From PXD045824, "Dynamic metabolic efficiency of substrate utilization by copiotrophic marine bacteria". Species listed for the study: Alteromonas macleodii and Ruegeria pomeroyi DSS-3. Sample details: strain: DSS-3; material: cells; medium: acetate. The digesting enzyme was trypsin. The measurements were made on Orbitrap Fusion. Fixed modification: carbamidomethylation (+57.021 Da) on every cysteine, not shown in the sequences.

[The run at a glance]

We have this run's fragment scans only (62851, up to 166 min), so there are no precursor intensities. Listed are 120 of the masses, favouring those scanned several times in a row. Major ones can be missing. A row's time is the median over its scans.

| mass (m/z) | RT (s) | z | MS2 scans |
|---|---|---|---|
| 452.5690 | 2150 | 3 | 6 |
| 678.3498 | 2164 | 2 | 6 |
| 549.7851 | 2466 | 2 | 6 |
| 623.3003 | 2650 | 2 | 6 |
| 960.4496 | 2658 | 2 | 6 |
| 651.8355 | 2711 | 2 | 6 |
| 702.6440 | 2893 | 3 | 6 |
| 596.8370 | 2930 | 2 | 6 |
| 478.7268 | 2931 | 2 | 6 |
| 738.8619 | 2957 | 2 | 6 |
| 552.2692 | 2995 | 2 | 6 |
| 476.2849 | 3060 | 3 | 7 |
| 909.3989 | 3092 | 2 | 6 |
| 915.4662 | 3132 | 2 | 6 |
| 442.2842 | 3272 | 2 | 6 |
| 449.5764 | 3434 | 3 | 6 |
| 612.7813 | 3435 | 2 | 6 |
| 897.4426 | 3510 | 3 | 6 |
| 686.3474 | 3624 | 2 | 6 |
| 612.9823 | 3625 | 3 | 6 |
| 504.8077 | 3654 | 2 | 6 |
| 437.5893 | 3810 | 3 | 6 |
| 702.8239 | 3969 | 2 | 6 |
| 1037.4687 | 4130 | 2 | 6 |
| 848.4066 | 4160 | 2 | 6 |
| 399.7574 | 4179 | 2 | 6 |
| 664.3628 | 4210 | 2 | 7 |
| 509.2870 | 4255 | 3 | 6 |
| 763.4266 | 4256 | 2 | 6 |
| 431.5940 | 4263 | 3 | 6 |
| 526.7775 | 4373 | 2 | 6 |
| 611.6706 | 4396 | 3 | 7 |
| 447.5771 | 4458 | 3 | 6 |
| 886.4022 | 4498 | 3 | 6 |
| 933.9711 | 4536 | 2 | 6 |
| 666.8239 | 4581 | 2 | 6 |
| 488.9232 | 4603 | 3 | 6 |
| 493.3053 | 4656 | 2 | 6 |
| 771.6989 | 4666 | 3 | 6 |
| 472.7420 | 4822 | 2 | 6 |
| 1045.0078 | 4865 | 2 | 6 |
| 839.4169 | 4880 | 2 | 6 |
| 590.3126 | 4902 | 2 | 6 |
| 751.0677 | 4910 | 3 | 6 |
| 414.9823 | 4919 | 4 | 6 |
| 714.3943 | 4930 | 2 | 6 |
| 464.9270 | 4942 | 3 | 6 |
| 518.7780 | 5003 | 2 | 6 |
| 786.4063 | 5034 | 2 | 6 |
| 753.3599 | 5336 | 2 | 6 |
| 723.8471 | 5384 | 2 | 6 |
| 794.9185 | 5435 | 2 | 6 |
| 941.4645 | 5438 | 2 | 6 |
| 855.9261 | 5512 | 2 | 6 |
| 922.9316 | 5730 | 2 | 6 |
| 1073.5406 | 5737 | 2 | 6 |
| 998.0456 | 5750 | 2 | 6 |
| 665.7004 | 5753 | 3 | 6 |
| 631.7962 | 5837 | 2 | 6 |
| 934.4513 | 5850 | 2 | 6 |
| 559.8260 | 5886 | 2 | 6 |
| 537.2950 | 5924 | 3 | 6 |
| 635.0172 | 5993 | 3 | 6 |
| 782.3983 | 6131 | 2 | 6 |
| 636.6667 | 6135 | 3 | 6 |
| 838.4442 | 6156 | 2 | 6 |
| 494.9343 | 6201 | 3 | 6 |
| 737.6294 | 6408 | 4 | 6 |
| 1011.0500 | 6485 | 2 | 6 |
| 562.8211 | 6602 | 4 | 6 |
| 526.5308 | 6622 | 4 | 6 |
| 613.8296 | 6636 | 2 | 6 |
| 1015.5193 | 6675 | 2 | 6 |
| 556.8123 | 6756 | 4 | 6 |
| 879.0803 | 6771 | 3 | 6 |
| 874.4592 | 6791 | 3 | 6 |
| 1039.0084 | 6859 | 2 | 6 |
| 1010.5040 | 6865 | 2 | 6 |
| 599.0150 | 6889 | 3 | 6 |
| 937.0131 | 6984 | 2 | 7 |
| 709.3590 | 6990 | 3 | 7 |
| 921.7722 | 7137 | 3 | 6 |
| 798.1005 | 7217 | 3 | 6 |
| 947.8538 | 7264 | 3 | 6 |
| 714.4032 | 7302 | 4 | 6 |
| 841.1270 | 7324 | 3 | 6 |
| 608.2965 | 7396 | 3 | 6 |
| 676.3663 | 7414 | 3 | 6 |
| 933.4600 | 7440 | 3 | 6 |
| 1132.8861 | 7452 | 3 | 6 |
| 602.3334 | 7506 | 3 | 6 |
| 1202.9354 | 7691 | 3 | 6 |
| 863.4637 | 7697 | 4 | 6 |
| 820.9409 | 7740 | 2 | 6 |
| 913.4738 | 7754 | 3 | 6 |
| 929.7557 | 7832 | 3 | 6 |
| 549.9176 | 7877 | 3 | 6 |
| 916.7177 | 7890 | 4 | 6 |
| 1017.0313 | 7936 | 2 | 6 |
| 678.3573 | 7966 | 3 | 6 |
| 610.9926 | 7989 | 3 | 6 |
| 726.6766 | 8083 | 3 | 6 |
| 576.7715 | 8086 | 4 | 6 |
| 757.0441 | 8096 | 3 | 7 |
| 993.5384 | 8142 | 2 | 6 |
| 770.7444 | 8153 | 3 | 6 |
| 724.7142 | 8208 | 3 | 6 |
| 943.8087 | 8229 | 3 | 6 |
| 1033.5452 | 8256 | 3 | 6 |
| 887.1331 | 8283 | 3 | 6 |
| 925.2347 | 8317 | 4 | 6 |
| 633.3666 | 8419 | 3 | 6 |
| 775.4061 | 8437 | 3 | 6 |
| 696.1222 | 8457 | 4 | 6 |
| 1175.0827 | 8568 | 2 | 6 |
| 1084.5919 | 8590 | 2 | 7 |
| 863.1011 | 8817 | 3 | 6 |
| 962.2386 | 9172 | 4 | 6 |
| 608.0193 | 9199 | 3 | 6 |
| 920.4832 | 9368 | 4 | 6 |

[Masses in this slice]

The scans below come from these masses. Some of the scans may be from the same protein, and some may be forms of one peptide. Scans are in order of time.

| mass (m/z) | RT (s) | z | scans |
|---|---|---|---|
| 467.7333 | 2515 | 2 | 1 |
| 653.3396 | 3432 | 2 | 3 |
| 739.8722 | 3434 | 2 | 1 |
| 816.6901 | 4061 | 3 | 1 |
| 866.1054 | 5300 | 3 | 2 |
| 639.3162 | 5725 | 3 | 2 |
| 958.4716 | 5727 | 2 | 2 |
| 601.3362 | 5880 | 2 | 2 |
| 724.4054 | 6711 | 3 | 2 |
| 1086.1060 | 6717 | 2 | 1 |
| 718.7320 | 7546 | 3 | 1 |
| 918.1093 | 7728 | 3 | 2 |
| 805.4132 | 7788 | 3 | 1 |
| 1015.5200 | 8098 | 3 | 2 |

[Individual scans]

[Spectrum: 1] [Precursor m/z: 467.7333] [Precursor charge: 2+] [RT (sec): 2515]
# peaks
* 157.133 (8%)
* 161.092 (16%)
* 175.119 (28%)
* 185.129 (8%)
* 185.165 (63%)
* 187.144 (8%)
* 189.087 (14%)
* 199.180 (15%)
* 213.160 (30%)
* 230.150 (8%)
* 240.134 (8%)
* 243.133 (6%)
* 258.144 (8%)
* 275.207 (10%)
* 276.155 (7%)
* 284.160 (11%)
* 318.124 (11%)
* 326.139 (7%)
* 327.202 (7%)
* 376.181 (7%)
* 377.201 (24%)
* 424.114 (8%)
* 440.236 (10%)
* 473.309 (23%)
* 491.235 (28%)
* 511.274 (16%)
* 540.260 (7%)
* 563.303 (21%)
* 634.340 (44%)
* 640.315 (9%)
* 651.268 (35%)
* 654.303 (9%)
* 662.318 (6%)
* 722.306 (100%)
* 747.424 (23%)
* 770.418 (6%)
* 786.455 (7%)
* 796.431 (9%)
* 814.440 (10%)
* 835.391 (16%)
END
Annotation: 175.119 -> y1 | 491.235 -> y4 | 651.268 -> y5 | 326.139 -> y5(2+) | 722.306 -> y6 | 835.391 -> y7 | 213.160 -> b2 | 318.124 -> y2-NH3 | 185.165 -> a2 | 157.133 -> internal-LA-CO | 185.129 -> internal-LA
Shortlist:
* VLACGVCR: 99%
Apparently also in the isolation window: STIASVTEK, 2+, precursor 468.26. Ions: 189.087 -> b2 | 276.155 -> y2 | 377.201 -> y3 | 563.303 -> y5 | 634.340 -> y6 | 747.424 -> y7

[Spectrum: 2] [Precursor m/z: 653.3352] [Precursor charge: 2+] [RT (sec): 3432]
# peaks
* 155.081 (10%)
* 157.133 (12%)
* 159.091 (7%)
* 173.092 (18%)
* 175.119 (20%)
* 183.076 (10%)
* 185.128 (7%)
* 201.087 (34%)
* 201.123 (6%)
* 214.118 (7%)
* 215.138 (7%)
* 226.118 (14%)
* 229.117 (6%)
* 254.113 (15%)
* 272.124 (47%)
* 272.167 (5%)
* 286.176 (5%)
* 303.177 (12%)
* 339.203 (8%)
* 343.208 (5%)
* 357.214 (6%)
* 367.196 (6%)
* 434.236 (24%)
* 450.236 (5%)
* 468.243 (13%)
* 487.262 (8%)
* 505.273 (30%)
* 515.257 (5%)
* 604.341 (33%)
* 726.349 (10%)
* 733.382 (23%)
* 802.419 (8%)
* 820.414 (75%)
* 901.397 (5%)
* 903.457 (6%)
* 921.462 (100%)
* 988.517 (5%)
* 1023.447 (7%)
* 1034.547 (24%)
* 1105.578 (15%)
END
Annotation: 175.119 -> y1 | 434.236 -> y4 | 505.273 -> y5 | 604.341 -> y6 | 733.382 -> y7 | 367.196 -> y7(2+) | 820.414 -> y8 | 921.462 -> y9 | 1034.547 -> y10 | 1105.578 -> y11 | 201.087 -> b2 | 272.124 -> b3 | 487.262 -> y5-H2O | 903.457 -> y9-H2O | 183.076 -> b2-H2O | 254.113 -> b3-H2O | 468.243 -> b5-H2O | 173.092 -> a2 | 157.133 -> internal-AL-CO | 185.128 -> internal-AL | 201.123 -> internal-EV-CO | 215.138 -> internal-LT | 229.117 -> internal-EV | 286.176 -> internal-ALT | 357.214 -> internal-AALT
Shortlist:
* EAALTSEVAGTTR: 99%

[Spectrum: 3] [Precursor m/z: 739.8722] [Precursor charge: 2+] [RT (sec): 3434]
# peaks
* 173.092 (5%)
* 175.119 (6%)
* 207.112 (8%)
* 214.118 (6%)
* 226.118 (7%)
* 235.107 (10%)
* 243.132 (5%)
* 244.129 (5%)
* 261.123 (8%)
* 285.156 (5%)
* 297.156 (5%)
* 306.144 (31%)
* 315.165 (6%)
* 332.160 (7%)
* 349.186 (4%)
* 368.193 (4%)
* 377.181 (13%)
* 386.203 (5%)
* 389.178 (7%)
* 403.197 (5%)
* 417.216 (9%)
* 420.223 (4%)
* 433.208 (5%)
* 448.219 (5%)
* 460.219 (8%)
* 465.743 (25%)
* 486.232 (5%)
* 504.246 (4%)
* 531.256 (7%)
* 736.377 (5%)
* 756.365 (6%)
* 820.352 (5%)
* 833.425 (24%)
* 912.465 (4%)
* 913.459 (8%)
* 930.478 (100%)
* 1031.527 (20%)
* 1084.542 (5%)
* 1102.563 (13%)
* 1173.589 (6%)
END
Annotation: 175.119 -> y1 | 736.377 -> y7 | 833.425 -> y8 | 417.216 -> y8(2+) | 930.478 -> y9 | 465.743 -> y9(2+) | 1031.527 -> y10 | 1102.563 -> y11 | 1173.589 -> y12 | 306.144 -> b3 | 377.181 -> b4 | 448.219 -> b5 | 913.459 -> y9-NH3 | 1084.542 -> y11-H2O | 531.256 -> b6-H2O | 349.186 -> a4 | 420.223 -> a5 | 173.092 -> internal-AT | 207.112 -> internal-AY-CO | 226.118 -> internal-PGA | 235.107 -> internal-AY | 244.129 -> internal-AAT | 389.178 -> internal-PGAY | 460.219 -> internal-PGAYA | 486.232 -> internal-PPGAY
Shortlist:
* AAYAATPPGAYAQAR: 99%

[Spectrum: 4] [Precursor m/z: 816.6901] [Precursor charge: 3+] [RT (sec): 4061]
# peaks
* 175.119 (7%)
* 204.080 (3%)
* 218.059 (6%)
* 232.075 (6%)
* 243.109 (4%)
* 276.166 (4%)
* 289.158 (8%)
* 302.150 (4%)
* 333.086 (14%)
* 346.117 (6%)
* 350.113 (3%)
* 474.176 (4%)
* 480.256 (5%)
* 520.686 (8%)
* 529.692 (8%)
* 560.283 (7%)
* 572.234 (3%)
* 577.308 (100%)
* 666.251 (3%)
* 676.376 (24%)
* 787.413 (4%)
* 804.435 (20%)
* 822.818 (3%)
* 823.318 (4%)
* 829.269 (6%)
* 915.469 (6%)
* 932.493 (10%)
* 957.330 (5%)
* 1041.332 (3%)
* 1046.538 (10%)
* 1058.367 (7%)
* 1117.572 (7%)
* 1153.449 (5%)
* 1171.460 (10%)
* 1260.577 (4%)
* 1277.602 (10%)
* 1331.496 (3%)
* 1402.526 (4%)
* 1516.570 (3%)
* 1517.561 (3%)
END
Annotation: 175.119 -> y1 | 276.166 -> y2 | 480.256 -> y4 | 577.308 -> y5 | 289.158 -> y5(2+) | 676.376 -> y6 | 804.435 -> y7 | 932.493 -> y8 | 1046.538 -> y9 | 1117.572 -> y10 | 1277.602 -> y11 | 218.059 -> b2 | 333.086 -> b3 | 829.269 -> b8 | 957.330 -> b9 | 1058.367 -> b10 | 529.692 -> b10(2+) | 1171.460 -> b11 | 1331.496 -> b12 | 666.251 -> b12(2+) | 1402.526 -> b13 | 1516.570 -> b14 | 822.818 -> b15(2+) | 560.283 -> y5-NH3 | 787.413 -> y7-NH3 | 915.469 -> y8-NH3 | 1260.577 -> y11-NH3 | 520.686 -> b10-H2O(2+) | 1153.449 -> b11-H2O | 204.080 -> internal-CA-CO | 232.075 -> internal-CA | 243.109 -> internal-NQ | 302.150 -> internal-PGF | 346.117 -> internal-CAN | 474.176 -> internal-CANQ | 823.318 -> b15(2+) M+1 | 1517.561 -> b14 M+1
Shortlist:
* CGDCAAGHQTICANQQVPGFTR: 99%

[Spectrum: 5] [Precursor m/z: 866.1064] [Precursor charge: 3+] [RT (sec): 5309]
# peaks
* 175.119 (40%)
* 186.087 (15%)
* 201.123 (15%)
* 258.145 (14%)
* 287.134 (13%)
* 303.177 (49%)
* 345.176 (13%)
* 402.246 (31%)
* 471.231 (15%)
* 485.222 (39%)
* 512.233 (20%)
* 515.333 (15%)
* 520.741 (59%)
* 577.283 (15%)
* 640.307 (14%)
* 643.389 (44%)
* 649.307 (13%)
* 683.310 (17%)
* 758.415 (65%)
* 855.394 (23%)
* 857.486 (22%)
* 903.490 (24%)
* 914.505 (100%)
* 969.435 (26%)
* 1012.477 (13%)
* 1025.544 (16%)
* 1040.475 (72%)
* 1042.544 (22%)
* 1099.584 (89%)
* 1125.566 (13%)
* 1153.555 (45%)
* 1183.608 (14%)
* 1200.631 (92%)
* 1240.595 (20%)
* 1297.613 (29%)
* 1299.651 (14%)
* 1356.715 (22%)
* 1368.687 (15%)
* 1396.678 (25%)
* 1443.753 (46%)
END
Annotation: 175.119 -> y1 | 303.177 -> y2 | 402.246 -> y3 | 515.333 -> y4 | 643.389 -> y5 | 758.415 -> y6 | 857.486 -> y7 | 914.505 -> y8 | 1099.584 -> y10 | 1200.631 -> y11 | 1356.715 -> y13 | 1443.753 -> y14 | 471.231 -> b4 | 683.310 -> b6 | 855.394 -> b8 | 969.435 -> b9 | 485.222 -> b9(2+) | 1040.475 -> b10 | 520.741 -> b10(2+) | 1153.555 -> b11 | 577.283 -> b11(2+) | 1240.595 -> b12 | 1297.613 -> b13 | 649.307 -> b13(2+) | 1396.678 -> b14 | 1025.544 -> y9-NH3 | 1183.608 -> y11-NH3 | 512.233 -> b10-NH3(2+) | 640.307 -> b13-H2O(2+) | 287.134 -> a3 | 1012.477 -> a10 | 1125.566 -> a11 | 1368.687 -> a14 | 186.087 -> internal-AN | 201.123 -> internal-IS | 258.145 -> internal-ISG | 345.176 -> internal-SGVT
Shortlist:
* ADQRPDTANAISGVTGQGVDQLVQR: 99%

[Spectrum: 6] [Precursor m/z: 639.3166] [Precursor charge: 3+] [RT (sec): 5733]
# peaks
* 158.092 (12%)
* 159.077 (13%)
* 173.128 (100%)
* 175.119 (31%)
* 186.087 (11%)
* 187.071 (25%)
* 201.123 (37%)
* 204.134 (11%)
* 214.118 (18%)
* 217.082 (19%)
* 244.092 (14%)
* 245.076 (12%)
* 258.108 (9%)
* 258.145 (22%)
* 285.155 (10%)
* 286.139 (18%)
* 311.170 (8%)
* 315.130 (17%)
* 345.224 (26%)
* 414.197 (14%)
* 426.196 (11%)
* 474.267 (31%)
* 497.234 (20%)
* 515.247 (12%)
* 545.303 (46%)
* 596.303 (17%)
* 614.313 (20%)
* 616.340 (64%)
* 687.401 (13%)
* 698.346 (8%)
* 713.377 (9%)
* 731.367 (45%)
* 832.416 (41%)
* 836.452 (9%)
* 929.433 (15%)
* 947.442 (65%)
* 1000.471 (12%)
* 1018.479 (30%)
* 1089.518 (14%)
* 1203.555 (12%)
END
Annotation: 175.119 -> y1 | 345.224 -> y3 | 474.267 -> y4 | 545.303 -> y5 | 616.340 -> y6 | 731.367 -> y7 | 832.416 -> y8 | 947.442 -> y9 | 1018.479 -> y10 | 1089.518 -> y11 | 1203.555 -> y12 | 201.123 -> b2 | 258.145 -> b3 | 515.247 -> b6 | 614.313 -> b7 | 713.377 -> b8 | 158.092 -> y1-NH3 | 929.433 -> y9-H2O | 1000.471 -> y10-H2O | 311.170 -> b4-H2O | 426.196 -> b5-H2O | 497.234 -> b6-H2O | 596.303 -> b7-H2O | 173.128 -> a2 | 159.077 -> internal-AD-CO | 186.087 -> internal-NA | 187.071 -> internal-AD | 214.118 -> internal-VN | 217.082 -> internal-DT | 244.092 -> internal-GAD | 258.108 -> internal-ADA | 285.155 -> internal-VNA | 286.139 -> internal-DAV | 315.130 -> internal-GADA
Shortlist:
* SLGADAVVNAADTDAAEAVR: 99%

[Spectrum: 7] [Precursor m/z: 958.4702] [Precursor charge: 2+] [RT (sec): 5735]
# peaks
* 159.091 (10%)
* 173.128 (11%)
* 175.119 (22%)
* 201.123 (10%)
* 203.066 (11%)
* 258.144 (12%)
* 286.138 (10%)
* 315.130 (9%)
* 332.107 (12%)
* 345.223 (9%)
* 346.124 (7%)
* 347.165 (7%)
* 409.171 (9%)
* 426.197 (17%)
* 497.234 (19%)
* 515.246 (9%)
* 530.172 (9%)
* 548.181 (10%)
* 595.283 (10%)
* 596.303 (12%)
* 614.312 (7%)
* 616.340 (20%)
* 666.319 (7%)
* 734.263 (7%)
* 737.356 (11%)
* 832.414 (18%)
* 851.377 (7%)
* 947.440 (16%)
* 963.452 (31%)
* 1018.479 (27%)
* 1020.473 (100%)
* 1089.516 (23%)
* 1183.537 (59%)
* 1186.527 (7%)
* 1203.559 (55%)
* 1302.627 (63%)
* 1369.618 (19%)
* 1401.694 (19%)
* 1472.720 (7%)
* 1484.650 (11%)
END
Same neutral mass as scan 6, in a different charge state and at about the same time. The peaks in common include scan 6's y1, y3, y6, y8, y9, y10, y11 and y12.
Annotation: 175.119 -> y1 | 345.223 -> y3 | 616.340 -> y6 | 832.414 -> y8 | 947.440 -> y9 | 1018.479 -> y10 | 1089.516 -> y11 | 1203.559 -> y12 | 1302.627 -> y13 | 1401.694 -> y14 | 1472.720 -> y15 | 201.123 -> b2 | 258.144 -> b3 | 515.246 -> b6 | 614.312 -> b7 | 1186.527 -> y12-NH3 | 426.197 -> b5-H2O | 497.234 -> b6-H2O | 596.303 -> b7-H2O | 173.128 -> a2 | 286.138 -> internal-DAV | 315.130 -> internal-GADA
Shortlist:
* SLGADAVVNAADTDAAEAVR: 99%
Apparently also in the isolation window: SDETDWYGPEAATFGDR, 2+, precursor 958.90. Ions: 203.066 -> b2 | 332.107 -> b3 | 347.165 -> y3 | 548.181 -> b5 | 595.283 -> y5 | 666.319 -> y6 | 734.263 -> b6 | 737.356 -> y7 | 963.452 -> y9 | 1020.473 -> y10 | 1183.537 -> y11 | 1369.618 -> y12 | 1484.650 -> y13

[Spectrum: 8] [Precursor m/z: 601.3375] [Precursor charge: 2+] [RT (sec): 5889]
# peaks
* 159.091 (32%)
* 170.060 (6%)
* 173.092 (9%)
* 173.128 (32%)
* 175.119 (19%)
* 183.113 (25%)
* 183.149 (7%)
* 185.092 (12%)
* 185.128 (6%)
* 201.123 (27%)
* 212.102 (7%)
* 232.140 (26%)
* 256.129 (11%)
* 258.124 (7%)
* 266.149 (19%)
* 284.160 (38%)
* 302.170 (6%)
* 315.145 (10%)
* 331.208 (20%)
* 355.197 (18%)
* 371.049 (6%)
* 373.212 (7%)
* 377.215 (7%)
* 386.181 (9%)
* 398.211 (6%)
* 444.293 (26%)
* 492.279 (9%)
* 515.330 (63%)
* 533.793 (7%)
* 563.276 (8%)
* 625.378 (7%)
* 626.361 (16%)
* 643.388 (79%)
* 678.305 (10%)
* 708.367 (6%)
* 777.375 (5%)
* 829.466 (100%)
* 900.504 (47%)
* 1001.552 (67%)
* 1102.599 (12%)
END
Annotation: 175.119 -> y1 | 232.140 -> y2 | 331.208 -> y3 | 444.293 -> y4 | 515.330 -> y5 | 643.388 -> y6 | 829.466 -> y7 | 900.504 -> y8 | 1001.552 -> y9 | 1102.599 -> y10 | 201.123 -> b2 | 302.170 -> b3 | 373.212 -> b4 | 626.361 -> y6-NH3 | 492.279 -> y9-H2O(2+) | 183.113 -> b2-H2O | 284.160 -> b3-H2O | 355.197 -> b4-H2O | 173.128 -> a2 | 173.092 -> internal-TA | 185.128 -> internal-AL | 258.124 -> internal-AW | 315.145 -> internal-WQ | 386.181 -> internal-AWQ | 159.091 -> imm W
Shortlist:
* VTTAWQALVGR: 99%

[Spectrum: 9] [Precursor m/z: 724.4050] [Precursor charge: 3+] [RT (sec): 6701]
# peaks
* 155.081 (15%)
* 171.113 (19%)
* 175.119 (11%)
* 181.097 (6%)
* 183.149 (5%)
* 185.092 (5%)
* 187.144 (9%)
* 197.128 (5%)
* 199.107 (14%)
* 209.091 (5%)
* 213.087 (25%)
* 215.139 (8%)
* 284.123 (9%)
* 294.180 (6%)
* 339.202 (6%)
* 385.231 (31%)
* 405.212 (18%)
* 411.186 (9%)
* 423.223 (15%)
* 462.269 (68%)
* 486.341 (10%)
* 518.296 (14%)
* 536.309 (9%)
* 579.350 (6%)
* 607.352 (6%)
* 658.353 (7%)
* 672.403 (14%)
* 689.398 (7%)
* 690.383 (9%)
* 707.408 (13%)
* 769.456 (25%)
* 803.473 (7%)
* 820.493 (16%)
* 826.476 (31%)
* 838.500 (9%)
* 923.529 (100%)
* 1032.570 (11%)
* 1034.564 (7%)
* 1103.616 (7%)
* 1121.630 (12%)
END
Annotation: 175.119 -> y1 | 486.341 -> y4 | 672.403 -> y6 | 769.456 -> y7 | 385.231 -> y7(2+) | 826.476 -> y8 | 923.529 -> y9 | 462.269 -> y9(2+) | 1121.630 -> y11 | 339.202 -> b3 | 838.500 -> b8 | 1103.616 -> y11-H2O | 658.353 -> y13-H2O(2+) | 209.091 -> b2-NH3 | 423.223 -> b4-NH3 | 536.309 -> b5-NH3 | 707.408 -> b7-H2O | 820.493 -> b8-H2O | 1032.570 -> b10-H2O | 155.081 -> internal-PG | 171.113 -> internal-PT-CO | 181.097 -> internal-PT-H2O | 185.092 -> internal-PD-CO | 187.144 -> internal-LT-CO | 197.128 -> internal-LT-H2O | 199.107 -> internal-PT | 213.087 -> internal-PD | 215.139 -> internal-LT | 284.123 -> internal-PGE | 411.186 -> internal-PDPT
Shortlist:
* QPLTLATLPDPTPGPGEVVLR: 90%

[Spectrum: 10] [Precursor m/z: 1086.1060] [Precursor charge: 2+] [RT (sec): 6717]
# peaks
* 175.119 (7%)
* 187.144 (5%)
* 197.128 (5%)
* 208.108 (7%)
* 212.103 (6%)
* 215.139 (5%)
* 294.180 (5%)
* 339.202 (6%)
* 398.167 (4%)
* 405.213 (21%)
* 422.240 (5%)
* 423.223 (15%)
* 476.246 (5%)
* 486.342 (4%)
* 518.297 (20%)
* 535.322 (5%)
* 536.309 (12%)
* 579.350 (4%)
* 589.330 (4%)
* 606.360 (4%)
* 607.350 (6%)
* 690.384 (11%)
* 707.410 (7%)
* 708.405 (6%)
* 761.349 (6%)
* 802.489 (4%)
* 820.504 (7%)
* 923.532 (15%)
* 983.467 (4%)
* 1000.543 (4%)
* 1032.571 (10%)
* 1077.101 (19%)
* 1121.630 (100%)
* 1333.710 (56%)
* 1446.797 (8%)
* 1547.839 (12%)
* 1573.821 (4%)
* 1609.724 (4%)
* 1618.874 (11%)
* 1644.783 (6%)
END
Same neutral mass as scan 9, in a different charge state and at about the same time. The peaks in common include scan 9's b3, y1, y4, y9 and y11.
Annotation: 175.119 -> y1 | 486.342 -> y4 | 923.532 -> y9 | 1121.630 -> y11 | 1333.710 -> y13 | 1446.797 -> y14 | 1547.839 -> y15 | 1618.874 -> y16 | 339.202 -> b3 | 208.108 -> b2-H2O | 422.240 -> b4-H2O | 423.223 -> b4-NH3 | 535.322 -> b5-H2O | 536.309 -> b5-NH3 | 606.360 -> b6-H2O | 607.350 -> b6-NH3 | 707.410 -> b7-H2O | 1032.571 -> b10-H2O | 1077.101 -> parent-H2O(2+) | 187.144 -> internal-LT-CO | 197.128 -> internal-LT-H2O | 212.103 -> internal-GPG | 215.139 -> internal-LT
Shortlist:
* QPLTLATLPDPTPGPGEVVLR: 90%

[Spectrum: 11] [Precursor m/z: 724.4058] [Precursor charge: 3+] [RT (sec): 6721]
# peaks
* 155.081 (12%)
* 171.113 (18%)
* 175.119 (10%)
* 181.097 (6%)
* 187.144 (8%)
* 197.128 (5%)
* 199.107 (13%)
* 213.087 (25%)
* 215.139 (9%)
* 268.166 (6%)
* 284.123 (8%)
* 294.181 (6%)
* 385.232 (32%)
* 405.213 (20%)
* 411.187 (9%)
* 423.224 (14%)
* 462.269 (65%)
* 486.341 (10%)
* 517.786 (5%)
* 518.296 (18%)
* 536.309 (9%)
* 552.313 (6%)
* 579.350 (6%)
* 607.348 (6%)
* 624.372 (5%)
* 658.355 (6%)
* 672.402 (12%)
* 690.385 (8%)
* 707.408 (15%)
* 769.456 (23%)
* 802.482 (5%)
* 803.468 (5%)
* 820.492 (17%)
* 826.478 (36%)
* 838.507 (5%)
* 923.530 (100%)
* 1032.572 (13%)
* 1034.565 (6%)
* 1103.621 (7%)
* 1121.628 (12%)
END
The same neutral mass as scan 10, at another charge and at about the same time. Recurring here: scan 10's y1, y4, y9 and y11.
Annotation: 175.119 -> y1 | 486.341 -> y4 | 672.402 -> y6 | 769.456 -> y7 | 385.232 -> y7(2+) | 826.478 -> y8 | 923.530 -> y9 | 462.269 -> y9(2+) | 1121.628 -> y11 | 624.372 -> b6 | 838.507 -> b8 | 1103.621 -> y11-H2O | 552.313 -> y11-H2O(2+) | 658.355 -> y13-H2O(2+) | 423.224 -> b4-NH3 | 536.309 -> b5-NH3 | 607.348 -> b6-NH3 | 707.408 -> b7-H2O | 820.492 -> b8-H2O | 1032.572 -> b10-H2O | 155.081 -> internal-PG | 171.113 -> internal-PT-CO | 181.097 -> internal-PT-H2O | 187.144 -> internal-LT-CO | 197.128 -> internal-LT-H2O | 199.107 -> internal-PT | 213.087 -> internal-PD | 215.139 -> internal-LT | 284.123 -> internal-PGE | 411.187 -> internal-PDPT
Shortlist:
* QPLTLATLPDPTPGPGEVVLR: 90%

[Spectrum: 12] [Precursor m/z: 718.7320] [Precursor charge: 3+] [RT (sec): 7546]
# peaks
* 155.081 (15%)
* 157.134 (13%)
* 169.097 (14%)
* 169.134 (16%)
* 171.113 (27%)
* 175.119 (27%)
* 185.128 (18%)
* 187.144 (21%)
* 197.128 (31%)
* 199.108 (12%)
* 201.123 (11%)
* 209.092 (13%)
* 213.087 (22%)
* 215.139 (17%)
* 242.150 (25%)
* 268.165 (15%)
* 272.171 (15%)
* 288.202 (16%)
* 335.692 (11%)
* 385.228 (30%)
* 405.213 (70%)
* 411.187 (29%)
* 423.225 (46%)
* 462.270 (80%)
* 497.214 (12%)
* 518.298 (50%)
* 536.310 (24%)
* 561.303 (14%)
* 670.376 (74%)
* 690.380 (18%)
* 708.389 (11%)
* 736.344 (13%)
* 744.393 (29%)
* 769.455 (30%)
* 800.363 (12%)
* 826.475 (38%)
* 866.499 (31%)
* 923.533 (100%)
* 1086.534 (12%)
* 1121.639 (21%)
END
Relative to scan 9, the neutral mass is about 17.02 Da lighter. The peaks in common include scan 9's y1, y7, y7(2+), y8, y9, y9(2+) and y11.
Annotation: 175.119 -> y1 | 288.202 -> y2 | 769.455 -> y7 | 385.228 -> y7(2+) | 826.475 -> y8 | 923.533 -> y9 | 462.270 -> y9(2+) | 1121.639 -> y11 | 866.499 -> y17(2+) | 209.092 -> b2 | 423.225 -> b4 | 536.310 -> b5 | 708.389 -> b7 | 405.213 -> b4-H2O | 518.298 -> b5-H2O | 690.380 -> b7-H2O | 155.081 -> internal-PG | 157.134 -> internal-LA-CO | 171.113 -> internal-PT-CO | 185.128 -> internal-LA | 187.144 -> internal-LT-CO | 197.128 -> internal-LT-H2O | 199.108 -> internal-PT | 213.087 -> internal-PD | 215.139 -> internal-LT | 411.187 -> internal-PDPT
Shortlist:
* [Gln->pyro-Glu]-QPLTLATLPDPTPGPGEVVLR: 99%

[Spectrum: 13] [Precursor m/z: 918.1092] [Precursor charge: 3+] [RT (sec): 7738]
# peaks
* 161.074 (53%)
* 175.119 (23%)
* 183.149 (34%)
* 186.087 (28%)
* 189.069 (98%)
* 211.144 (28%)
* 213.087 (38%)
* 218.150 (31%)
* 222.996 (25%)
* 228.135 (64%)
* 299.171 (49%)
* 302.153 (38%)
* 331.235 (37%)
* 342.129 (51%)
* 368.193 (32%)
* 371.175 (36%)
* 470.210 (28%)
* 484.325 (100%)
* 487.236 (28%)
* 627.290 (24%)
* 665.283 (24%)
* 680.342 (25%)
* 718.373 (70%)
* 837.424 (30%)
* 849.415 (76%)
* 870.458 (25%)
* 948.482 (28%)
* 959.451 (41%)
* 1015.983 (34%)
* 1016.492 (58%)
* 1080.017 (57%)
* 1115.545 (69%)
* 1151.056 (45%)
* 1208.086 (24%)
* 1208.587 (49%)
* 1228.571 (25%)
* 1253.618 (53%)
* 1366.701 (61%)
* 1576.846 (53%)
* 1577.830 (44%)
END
Annotation: 680.342 -> y6 | 1228.571 -> y11
Shortlist:
* VMPAAQVCPLPDEISFDQAAAM[Oxidation]MLK at M+3: 25%
* VMPAAQVCPLPDEISFDQAAAMM[Oxidation]LK at M+3: 20%

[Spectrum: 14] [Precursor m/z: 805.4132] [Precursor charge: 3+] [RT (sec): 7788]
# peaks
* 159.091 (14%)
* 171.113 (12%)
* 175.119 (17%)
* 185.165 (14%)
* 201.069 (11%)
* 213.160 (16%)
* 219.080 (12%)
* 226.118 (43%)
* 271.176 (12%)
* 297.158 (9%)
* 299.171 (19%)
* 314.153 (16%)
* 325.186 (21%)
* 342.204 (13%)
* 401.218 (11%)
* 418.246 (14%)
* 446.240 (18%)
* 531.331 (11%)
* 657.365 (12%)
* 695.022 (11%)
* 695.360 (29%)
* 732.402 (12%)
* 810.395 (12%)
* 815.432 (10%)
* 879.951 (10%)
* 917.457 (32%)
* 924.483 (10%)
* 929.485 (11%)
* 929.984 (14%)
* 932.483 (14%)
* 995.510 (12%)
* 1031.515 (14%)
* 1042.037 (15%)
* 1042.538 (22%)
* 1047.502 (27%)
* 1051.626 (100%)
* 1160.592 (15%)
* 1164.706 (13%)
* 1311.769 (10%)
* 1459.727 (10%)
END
Annotation: 732.402 -> y6 | 932.483 -> y8 | 1047.502 -> y9 | 1160.592 -> y10 | 1459.727 -> y13 | 815.432 -> y15(2+) | 879.951 -> y16(2+) | 929.485 -> y17(2+) | 1042.037 -> y19(2+) | 219.080 -> b2 | 201.069 -> b2-H2O | 314.153 -> b3-H2O | 325.186 -> internal-PQV | 342.204 -> internal-DLI | 929.984 -> y17(2+) M+1 | 1042.538 -> y19(2+) M+1
Shortlist:
* MSLPQVEGLADLIDAETEAQRK: 90%

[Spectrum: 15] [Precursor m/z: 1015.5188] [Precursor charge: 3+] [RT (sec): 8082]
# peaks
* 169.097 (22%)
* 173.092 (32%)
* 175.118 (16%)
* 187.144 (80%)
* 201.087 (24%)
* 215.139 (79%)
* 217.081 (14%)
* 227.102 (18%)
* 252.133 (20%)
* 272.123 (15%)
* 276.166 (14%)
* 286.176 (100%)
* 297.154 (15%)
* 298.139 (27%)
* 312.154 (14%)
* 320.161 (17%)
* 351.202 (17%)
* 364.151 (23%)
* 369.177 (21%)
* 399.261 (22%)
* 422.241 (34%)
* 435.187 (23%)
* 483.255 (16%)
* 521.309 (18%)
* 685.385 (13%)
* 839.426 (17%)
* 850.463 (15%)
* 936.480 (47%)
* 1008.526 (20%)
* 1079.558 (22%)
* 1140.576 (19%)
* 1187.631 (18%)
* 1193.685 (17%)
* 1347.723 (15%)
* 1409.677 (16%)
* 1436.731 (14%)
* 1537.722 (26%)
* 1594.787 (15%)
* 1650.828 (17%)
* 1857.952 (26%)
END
Annotation: 1187.631 -> y12 | 1079.558 -> y21(2+) | 215.139 -> b2 | 286.176 -> b3 | 399.261 -> b4 | 685.385 -> b7 | 1857.952 -> b18 | 173.092 -> y2-H2O | 320.161 -> y3-H2O | 435.187 -> y4-H2O | 187.144 -> a2 | 169.097 -> internal-PA | 217.081 -> internal-TD | 252.133 -> internal-PPG | 351.202 -> internal-PPGV | 364.151 -> internal-TDF | 422.241 -> internal-PPGVA | 521.309 -> internal-PPGVAV
Shortlist:
* TIALSQASDELAAFDRPAPPGVAVITDFAT: 60%

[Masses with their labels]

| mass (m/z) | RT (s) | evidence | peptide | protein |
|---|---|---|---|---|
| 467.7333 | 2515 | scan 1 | VLACGVCR | Alcohol dehydrogenase, zinc-containing (Q5LS79) |
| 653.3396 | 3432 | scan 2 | EAALTSEVAGTTR | mnmE |
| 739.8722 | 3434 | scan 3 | AAYAATPPGAYAQAR | Quinone oxidoreductase, putative (Q5LX26) |
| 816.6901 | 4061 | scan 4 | CGDCAAGHQTICANQQVPGFTR | Alcohol dehydrogenase, zinc-containing (Q5LS79) |
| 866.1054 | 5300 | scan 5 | ADQRPDTANAISGVTGQGVDQLVQR | mnmE |
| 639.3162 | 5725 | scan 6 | SLGADAVVNAADTDAAEAVR | Alcohol dehydrogenase, zinc-containing (Q5LS79) |
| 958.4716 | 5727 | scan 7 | SLGADAVVNAADTDAAEAVR | Alcohol dehydrogenase, zinc-containing (Q5LS79) |
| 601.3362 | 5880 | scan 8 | VTTAWQALVGR | Alcohol dehydrogenase, zinc-containing (Q5LS79) |
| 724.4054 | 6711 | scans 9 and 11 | QPLTLATLPDPTPGPGEVVLR | Alcohol dehydrogenase, zinc-containing (Q5LS79) |
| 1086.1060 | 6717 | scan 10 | QPLTLATLPDPTPGPGEVVLR | Alcohol dehydrogenase, zinc-containing (Q5LS79) |
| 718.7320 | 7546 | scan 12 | [Gln->pyro-Glu]-QPLTLATLPDPTPGPGEVVLR | Alcohol dehydrogenase, zinc-containing (Q5LS79) |
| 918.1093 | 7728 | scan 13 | VMPAAQVCPLPDEISFDQAAAM[Oxidation]MLK at M+3 (only a guess) | Quinone oxidoreductase, putative (Q5LX26), if the peptide is right |
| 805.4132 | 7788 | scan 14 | MSLPQVEGLADLIDAETEAQRK | mnmE |
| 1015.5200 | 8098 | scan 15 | TIALSQASDELAAFDRPAPPGVAVITDFAT (uncertain) | Alcohol dehydrogenase, zinc-containing (Q5LS79), if the peptide is right |

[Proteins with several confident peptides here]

- Scans 1, 4, 6, 7, 8, 9, 10, 11 and 12: 5 peptides of Alcohol dehydrogenase, zinc-containing (SPO1889, Q5LS79). These scans cover residues 11-39, 93-114, 150-160 and 207-226 of its 347 residues. Scan 15 may belong here too.
- Scans 2, 5 and 14: 3 peptides of tRNA modification GTPase MnmE (mnmE, Q5LLM7). These scans cover residues 118-139, 237-249 and 321-345 of its 428 residues.